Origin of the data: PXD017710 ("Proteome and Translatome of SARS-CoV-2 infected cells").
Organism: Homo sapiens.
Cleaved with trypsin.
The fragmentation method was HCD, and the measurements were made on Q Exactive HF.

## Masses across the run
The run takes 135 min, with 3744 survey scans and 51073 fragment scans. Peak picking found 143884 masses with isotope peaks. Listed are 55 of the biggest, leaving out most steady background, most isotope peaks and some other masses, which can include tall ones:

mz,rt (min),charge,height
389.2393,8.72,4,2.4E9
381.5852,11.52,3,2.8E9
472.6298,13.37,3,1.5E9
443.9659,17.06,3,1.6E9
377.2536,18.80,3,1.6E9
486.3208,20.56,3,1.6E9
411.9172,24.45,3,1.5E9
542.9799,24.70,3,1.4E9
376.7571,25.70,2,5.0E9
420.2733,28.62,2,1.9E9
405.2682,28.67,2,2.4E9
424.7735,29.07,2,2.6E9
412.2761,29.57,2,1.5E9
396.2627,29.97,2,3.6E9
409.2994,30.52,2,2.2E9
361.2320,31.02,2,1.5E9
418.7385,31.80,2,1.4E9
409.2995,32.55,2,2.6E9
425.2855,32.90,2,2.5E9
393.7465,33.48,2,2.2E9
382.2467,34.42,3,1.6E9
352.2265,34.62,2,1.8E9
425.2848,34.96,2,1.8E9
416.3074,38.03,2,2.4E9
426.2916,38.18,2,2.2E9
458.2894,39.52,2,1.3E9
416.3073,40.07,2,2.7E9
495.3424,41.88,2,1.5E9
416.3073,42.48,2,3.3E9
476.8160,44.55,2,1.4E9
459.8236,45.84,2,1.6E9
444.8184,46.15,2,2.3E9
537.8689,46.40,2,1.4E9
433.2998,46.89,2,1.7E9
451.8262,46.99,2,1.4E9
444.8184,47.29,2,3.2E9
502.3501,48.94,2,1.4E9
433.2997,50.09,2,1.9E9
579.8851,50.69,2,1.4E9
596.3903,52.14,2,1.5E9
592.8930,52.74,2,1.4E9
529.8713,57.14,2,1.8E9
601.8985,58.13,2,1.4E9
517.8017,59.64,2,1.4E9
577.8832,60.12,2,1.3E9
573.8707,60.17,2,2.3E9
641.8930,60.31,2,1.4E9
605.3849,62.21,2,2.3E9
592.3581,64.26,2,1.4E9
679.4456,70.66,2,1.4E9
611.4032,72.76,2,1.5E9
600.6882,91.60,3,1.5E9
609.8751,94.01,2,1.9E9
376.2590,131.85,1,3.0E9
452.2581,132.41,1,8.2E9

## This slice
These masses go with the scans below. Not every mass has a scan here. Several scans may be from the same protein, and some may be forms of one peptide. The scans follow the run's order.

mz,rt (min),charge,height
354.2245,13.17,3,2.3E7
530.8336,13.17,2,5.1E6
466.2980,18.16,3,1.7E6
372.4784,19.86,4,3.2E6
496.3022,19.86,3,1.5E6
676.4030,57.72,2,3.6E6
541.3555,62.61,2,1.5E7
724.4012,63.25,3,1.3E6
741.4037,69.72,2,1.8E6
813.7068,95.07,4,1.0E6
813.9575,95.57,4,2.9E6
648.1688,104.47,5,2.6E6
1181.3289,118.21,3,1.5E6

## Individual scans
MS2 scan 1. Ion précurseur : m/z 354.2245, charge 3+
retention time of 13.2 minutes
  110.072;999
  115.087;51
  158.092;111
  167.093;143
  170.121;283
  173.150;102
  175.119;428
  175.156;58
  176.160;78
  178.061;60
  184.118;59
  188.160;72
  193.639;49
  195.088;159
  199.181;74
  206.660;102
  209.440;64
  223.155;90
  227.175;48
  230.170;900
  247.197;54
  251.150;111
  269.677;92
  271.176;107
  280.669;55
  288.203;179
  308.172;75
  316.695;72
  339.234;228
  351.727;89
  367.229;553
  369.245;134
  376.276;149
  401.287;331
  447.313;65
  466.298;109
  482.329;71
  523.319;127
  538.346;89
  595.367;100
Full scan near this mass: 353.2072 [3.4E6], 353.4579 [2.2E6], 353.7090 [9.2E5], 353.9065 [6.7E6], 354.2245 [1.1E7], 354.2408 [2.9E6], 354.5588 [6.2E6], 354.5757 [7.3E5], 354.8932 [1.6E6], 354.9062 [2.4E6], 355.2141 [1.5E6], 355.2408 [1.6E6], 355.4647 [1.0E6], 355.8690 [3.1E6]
Likeliest peptide: [TMT6plex]-HVGHLLR [high, 99%]
Identified fragments:
110.072  immonium H
230.170  tag ion
367.229  b(1)
175.119  y(1)
401.287  y(3)
339.234  a(1)
288.203  y(2)
195.088  internal-GH
167.093  internal-GH-CO
523.319  b(3)
251.150  internal-HL
158.092  y(1)-NH3
466.298  b(2)
271.176  y(2)-NH3
595.367  y(5)
269.677  y(4) 2+
223.155  internal-HL-CO
538.346  y(4)
308.172  internal-GHL
199.181  internal-LL-CO
184.118  b(1) 2+
227.175  internal-LL

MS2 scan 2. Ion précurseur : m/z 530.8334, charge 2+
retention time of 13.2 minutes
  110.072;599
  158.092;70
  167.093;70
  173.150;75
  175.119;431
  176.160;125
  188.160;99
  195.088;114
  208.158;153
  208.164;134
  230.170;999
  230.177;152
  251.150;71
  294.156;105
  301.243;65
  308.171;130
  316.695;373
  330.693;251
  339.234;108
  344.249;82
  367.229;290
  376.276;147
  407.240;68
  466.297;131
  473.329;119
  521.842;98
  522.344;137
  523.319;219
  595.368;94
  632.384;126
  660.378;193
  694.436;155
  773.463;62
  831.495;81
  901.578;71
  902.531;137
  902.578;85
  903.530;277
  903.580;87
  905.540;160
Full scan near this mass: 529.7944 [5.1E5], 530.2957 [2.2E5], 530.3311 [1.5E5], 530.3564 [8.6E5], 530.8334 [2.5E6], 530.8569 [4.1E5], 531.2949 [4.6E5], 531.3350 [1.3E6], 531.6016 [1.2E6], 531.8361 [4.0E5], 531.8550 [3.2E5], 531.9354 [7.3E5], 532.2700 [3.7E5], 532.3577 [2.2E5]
Same neutral mass as scan 1, in a different charge state and at about the same time. Shared peaks include scan 1's b(1), b(2), b(3), y(1) and y(5).
Likeliest peptide: [TMT6plex]-HVGHLLR [high, 99%]
Identified fragments:
230.170  tag ion
110.072  immonium H
175.119  y(1)
367.229  b(1)
330.693  b(4) 2+
523.319  b(3)
660.378  b(4)
694.436  y(6)
466.297  b(2)
308.171  internal-GHL
632.384  a(4)
339.234  a(1)
294.156  internal-VGH
595.368  y(5)
158.092  y(1)-NH3
407.240  internal-VGHL
773.463  b(5)

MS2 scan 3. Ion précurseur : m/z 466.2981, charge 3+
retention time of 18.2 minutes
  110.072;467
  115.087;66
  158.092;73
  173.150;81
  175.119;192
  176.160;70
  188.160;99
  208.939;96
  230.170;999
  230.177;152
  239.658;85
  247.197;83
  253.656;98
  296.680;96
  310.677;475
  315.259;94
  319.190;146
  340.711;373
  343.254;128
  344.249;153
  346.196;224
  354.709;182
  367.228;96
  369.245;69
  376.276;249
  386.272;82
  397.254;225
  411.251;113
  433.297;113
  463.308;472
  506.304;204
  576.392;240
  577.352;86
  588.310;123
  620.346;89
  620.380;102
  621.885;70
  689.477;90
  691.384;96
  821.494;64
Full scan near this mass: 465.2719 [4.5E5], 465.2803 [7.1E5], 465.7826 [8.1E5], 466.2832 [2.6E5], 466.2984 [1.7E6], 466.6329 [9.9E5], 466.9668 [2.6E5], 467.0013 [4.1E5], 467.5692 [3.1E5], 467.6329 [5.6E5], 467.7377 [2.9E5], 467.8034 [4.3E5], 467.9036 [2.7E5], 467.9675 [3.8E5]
Likeliest peptide: [TMT6plex]-RHNALLSK[TMT6plex] [high, 99%]
Identified fragments:
230.170  tag ion
310.677  b(3)-NH3 2+
463.308  y(2)
110.072  immonium H
376.276  y(1)
576.392  y(3)
346.196  b(4)-NH3 2+
354.709  b(4) 2+
319.190  b(3) 2+
411.251  b(5) 2+
253.656  b(2)-NH3 2+
691.384  b(4)-NH3
689.477  y(4)
620.346  b(3)-NH3
386.272  b(1)
821.494  b(5)

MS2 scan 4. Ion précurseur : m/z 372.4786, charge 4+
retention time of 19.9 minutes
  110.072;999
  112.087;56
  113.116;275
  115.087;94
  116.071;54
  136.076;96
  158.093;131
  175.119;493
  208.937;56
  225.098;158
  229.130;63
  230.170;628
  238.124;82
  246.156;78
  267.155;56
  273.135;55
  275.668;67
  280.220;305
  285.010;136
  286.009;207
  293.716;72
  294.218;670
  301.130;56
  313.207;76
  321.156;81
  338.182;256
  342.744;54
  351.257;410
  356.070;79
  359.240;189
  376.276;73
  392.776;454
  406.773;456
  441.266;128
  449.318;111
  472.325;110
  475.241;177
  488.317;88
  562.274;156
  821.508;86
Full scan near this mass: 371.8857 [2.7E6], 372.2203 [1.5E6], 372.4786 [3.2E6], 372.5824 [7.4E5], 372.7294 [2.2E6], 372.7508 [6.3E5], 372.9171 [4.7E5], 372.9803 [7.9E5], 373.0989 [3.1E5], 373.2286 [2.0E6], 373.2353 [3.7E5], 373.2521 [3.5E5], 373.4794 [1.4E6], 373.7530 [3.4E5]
Likeliest peptide: [TMT6plex]-K[TMT6plex]PQLSHYR [high, 99%]
Identified fragments:
110.072  immonium H
294.218  b(1) 2+
230.170  tag ion
175.119  y(1)
406.773  b(3) 2+
338.182  y(2)
475.241  y(3)
225.098  internal-SH
562.274  y(4)
158.093  y(1)-NH3
136.076  immonium Y
238.124  y(3) 2+
321.156  y(2)-NH3
112.087  immonium R-NH3
301.130  internal-HY
273.135  internal-HY-CO
342.744  b(2) 2+

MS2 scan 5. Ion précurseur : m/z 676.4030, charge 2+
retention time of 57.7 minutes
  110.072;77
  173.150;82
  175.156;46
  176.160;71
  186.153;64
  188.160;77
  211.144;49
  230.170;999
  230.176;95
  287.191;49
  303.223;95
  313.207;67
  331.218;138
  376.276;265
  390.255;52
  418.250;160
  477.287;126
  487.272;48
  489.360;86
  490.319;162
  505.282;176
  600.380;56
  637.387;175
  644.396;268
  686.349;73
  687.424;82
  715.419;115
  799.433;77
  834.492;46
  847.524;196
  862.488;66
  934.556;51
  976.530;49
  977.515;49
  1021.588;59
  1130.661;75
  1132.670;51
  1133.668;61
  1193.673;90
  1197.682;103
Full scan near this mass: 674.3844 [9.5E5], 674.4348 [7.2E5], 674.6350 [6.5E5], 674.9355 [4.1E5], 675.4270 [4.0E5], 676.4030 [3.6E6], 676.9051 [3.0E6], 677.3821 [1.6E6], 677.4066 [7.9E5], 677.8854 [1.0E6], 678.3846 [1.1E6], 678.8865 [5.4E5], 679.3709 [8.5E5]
Likeliest peptide: [TMT6plex]-TSSPLFNK[TMT6plex] [high, 99%]
Identified fragments:
230.170  tag ion
376.276  y(1)
847.524  y(5)
505.282  b(3)
637.387  y(3)
490.319  y(2)
418.250  b(2)
331.218  b(1)
477.287  a(3)
715.419  b(5)
303.223  a(1)
687.424  a(5)
862.488  b(6)
1021.588  y(7)
390.255  a(2)
934.556  y(6)
211.144  internal-PL
976.530  b(7)
487.272  b(3)-H2O
834.492  a(6)

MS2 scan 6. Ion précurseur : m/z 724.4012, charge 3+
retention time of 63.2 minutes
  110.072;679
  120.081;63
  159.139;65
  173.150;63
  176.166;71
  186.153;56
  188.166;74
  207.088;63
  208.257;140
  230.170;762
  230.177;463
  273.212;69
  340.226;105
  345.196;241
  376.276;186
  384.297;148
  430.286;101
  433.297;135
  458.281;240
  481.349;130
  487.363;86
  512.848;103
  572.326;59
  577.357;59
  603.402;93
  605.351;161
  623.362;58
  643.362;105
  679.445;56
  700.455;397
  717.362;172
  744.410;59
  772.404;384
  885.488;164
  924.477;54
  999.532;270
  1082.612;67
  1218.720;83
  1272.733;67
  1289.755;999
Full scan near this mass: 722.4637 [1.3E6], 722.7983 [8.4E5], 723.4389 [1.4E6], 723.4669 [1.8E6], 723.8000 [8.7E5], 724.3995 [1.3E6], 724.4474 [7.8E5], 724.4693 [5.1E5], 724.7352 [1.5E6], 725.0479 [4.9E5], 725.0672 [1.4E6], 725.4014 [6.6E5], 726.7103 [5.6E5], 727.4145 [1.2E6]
Likeliest peptide: [TMT6plex]-PASSAEINHSFTPGLGK[TMT6plex] [high, 99%]
Identified fragments:
230.170  tag ion
110.072  immonium H
700.455  y(5)
772.404  b(6)
999.532  b(8)
376.276  y(1)
885.488  b(7)
433.297  y(2)
643.362  b(5)
603.402  y(4)
120.081  immonium F
744.410  a(6)
572.326  b(4)

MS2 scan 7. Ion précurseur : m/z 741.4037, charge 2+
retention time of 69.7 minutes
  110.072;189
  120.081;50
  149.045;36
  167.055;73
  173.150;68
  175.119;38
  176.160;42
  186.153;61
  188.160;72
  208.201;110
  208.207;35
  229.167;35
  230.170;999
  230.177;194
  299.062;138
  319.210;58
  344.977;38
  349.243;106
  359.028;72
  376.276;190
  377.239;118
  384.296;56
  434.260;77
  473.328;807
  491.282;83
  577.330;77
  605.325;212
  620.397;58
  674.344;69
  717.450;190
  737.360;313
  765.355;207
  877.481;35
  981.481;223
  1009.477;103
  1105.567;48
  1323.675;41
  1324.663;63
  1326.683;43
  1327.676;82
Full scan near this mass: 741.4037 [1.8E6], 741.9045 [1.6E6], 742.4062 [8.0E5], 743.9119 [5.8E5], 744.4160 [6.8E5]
Likeliest peptide: [TMT6plex]-FGGNC[Carbamidomethyl]PFPK[TMT6plex] [high, 99%]
Identified fragments:
230.170  tag ion
473.328  y(2)
737.360  a(5)
981.481  a(7)
605.325  b(4)
765.355  b(5)
717.450  y(4)
376.276  y(1)
377.239  b(1)
349.243  a(1)
1009.477  b(7)
491.282  b(3)
434.260  b(2)
577.330  a(4)
620.397  y(3)
120.081  immonium F
1105.567  y(8)
877.481  y(5)

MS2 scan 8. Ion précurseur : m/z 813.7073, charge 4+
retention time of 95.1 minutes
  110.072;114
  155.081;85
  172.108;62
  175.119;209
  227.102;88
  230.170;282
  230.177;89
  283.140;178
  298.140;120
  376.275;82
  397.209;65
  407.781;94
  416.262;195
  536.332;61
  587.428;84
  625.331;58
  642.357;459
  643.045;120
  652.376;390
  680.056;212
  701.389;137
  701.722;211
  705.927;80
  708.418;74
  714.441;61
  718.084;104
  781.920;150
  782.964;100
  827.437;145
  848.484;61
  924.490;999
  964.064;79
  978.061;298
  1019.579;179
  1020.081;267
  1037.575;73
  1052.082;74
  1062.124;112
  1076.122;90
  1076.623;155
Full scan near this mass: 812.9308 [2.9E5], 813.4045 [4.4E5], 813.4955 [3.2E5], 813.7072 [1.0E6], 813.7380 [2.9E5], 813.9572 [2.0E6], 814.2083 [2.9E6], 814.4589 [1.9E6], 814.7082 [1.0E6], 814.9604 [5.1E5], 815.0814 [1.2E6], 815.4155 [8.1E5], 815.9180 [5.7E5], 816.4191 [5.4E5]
Likeliest peptide: [TMT6plex]-K[TMT6plex]VQQELSRPGMLEM[Oxidation]LLPGQPEAVAR [fairly high, 95%]
Identified fragments:
924.490  y(9)
642.357  y(6)
652.376  b(13) 3+
978.061  b(13) 2+
230.170  tag ion
701.722  b(14) 3+ isotope
175.119  y(1)
416.262  y(4)
283.140  internal-PGQ
827.437  y(8)
701.389  b(14) 3+
298.140  internal-PEA
782.964  b(10)-NH3 2+
407.781  b(3) 2+
227.102  internal-PE
155.081  internal-PG
587.428  b(1)
705.927  b(8)-NH3 2+
1037.575  y(10)
397.209  internal-PEAV
848.484  b(11)-NH3 2+
714.441  b(8) 2+
536.332  b(5) 2+
625.331  y(6)-NH3

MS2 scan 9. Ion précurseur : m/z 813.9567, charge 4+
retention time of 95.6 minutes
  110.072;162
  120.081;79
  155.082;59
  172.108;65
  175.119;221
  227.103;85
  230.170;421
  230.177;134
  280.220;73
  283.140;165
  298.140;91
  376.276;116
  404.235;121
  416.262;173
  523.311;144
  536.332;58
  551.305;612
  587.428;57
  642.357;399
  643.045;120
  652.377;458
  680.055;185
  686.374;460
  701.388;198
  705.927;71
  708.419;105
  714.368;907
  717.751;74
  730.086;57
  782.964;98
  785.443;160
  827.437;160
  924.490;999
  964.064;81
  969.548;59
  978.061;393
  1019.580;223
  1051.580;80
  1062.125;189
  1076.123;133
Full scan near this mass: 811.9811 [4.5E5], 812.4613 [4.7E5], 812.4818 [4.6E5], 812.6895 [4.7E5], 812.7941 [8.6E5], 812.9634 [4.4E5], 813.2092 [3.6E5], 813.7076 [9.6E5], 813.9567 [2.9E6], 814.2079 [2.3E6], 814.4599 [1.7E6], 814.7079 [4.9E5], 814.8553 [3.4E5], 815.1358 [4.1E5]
Likeliest peptide: [TMT6plex]-K[TMT6plex]VQQELSRPGMLEM[Oxidation]LLPGQPEAVAR selected as M+1 [fairly high, 90%]
Identified fragments:
924.490  y(9)
652.377  b(13) 3+
230.170  tag ion
642.357  y(6)
978.061  b(13) 2+
175.119  y(1)
701.388  b(14) 3+
416.262  y(4)
283.140  internal-PGQ
827.437  y(8)
782.964  b(10)-NH3 2+
298.140  internal-PEA
227.103  internal-PE
1051.580  b(14) 2+
705.927  b(8)-NH3 2+
155.082  internal-PG
969.548  b(13)-NH3 2+
536.332  b(5) 2+
587.428  b(1)

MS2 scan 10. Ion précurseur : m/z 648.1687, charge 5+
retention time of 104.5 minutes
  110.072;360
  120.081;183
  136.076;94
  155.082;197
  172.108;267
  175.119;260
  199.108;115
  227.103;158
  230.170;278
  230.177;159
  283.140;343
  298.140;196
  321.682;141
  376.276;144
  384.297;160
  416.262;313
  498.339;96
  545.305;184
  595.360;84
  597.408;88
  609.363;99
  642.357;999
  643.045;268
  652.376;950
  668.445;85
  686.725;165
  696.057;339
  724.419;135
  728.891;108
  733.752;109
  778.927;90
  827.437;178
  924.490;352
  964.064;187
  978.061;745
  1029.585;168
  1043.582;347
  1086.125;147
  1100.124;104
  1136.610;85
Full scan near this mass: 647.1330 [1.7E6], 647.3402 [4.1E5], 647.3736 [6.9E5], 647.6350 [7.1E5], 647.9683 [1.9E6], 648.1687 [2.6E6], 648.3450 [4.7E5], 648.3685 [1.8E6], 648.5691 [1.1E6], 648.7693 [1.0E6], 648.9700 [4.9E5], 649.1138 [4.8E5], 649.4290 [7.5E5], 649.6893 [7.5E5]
Likeliest peptide: [TMT6plex]-K[TMT6plex]VQQELSRPGMLEMLLPGQPEAVAR selected as M+1 [fairly high, 90%]
Identified fragments:
642.357  y(6)
652.376  b(13) 3+
978.061  b(13) 2+
924.490  y(9)
1043.582  b(14) 2+
283.140  internal-PGQ
696.057  b(14) 3+
416.262  y(4)
230.170  tag ion
175.119  y(1)
155.082  internal-PG
298.140  internal-PEA
545.305  y(5)
827.437  y(8)
227.103  internal-PE
321.682  y(6) 2+
199.108  internal-PE-CO
733.752  b(15) 3+
1100.124  b(15) 2+
609.363  b(12) 3+

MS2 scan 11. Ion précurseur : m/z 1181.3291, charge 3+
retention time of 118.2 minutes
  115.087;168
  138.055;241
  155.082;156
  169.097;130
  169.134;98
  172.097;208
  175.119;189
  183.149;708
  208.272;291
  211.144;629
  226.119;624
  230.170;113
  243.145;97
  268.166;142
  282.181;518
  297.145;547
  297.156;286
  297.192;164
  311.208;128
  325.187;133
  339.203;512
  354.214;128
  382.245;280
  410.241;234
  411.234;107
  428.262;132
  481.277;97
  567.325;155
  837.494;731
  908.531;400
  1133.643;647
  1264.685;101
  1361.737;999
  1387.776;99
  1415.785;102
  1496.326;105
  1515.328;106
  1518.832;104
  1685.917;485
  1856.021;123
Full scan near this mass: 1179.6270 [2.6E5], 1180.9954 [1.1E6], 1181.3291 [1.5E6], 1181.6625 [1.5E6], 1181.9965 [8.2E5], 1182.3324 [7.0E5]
Likeliest peptide: [TMT6plex]-EYNIGVLRHLQVIFGHLAASRLQYYVPR [very low, 30%]; [TMT6plex]-TPVSHPQ[Deamidated]RMPAFPGMDPAVLK[TMT6plex]AQLHK[TMT6plex] [very low, 15%]
More than one sequence is compatible with the scan.
Identified fragments (top candidate):
175.119  y(1)
354.214  y(3)-NH3
230.170  tag ion
1496.326  b(24)-NH3 2+

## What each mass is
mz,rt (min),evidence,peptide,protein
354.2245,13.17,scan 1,[TMT6plex]-HVGHLLR,GSS
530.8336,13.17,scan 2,[TMT6plex]-HVGHLLR,GSS
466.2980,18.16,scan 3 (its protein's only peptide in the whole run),[TMT6plex]-RHNALLSK[TMT6plex],TMEM192 (rests on one peptide)
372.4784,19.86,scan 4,[TMT6plex]-K[TMT6plex]PQLSHYR,KIAA1671
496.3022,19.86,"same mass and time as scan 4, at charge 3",[TMT6plex]-K[TMT6plex]PQLSHYR,KIAA1671
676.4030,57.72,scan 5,[TMT6plex]-TSSPLFNK[TMT6plex],KIAA1671
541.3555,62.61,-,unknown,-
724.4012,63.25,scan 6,[TMT6plex]-PASSAEINHSFTPGLGK[TMT6plex],KIAA1671
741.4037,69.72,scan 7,[TMT6plex]-FGGNC[Carbamidomethyl]PFPK[TMT6plex],KIAA1671
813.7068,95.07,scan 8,[TMT6plex]-K[TMT6plex]VQQELSRPGMLEM[Oxidation]LLPGQPEAVAR,GSS
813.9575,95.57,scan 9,[TMT6plex]-K[TMT6plex]VQQELSRPGMLEM[Oxidation]LLPGQPEAVAR selected as M+1,GSS
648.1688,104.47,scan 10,[TMT6plex]-K[TMT6plex]VQQELSRPGMLEMLLPGQPEAVAR selected as M+1,GSS
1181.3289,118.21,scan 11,[TMT6plex]-EYNIGVLRHLQVIFGHLAASRLQYYVPR (only a guess),-

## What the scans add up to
- Scans 1, 2, 8, 9 and 10: 2 peptides of Glutathione synthetase (GSS, P48637). These scans cover residues 306-330 and 444-450 of its 474 residues.
- Scans 4, 5, 6 and 7: 4 peptides of Uncharacterized protein KIAA1671 (KIAA1671, Q9BY89). These scans cover residues 126-133, 813-821, 989-996 and 1262-1278 of its 1806 residues.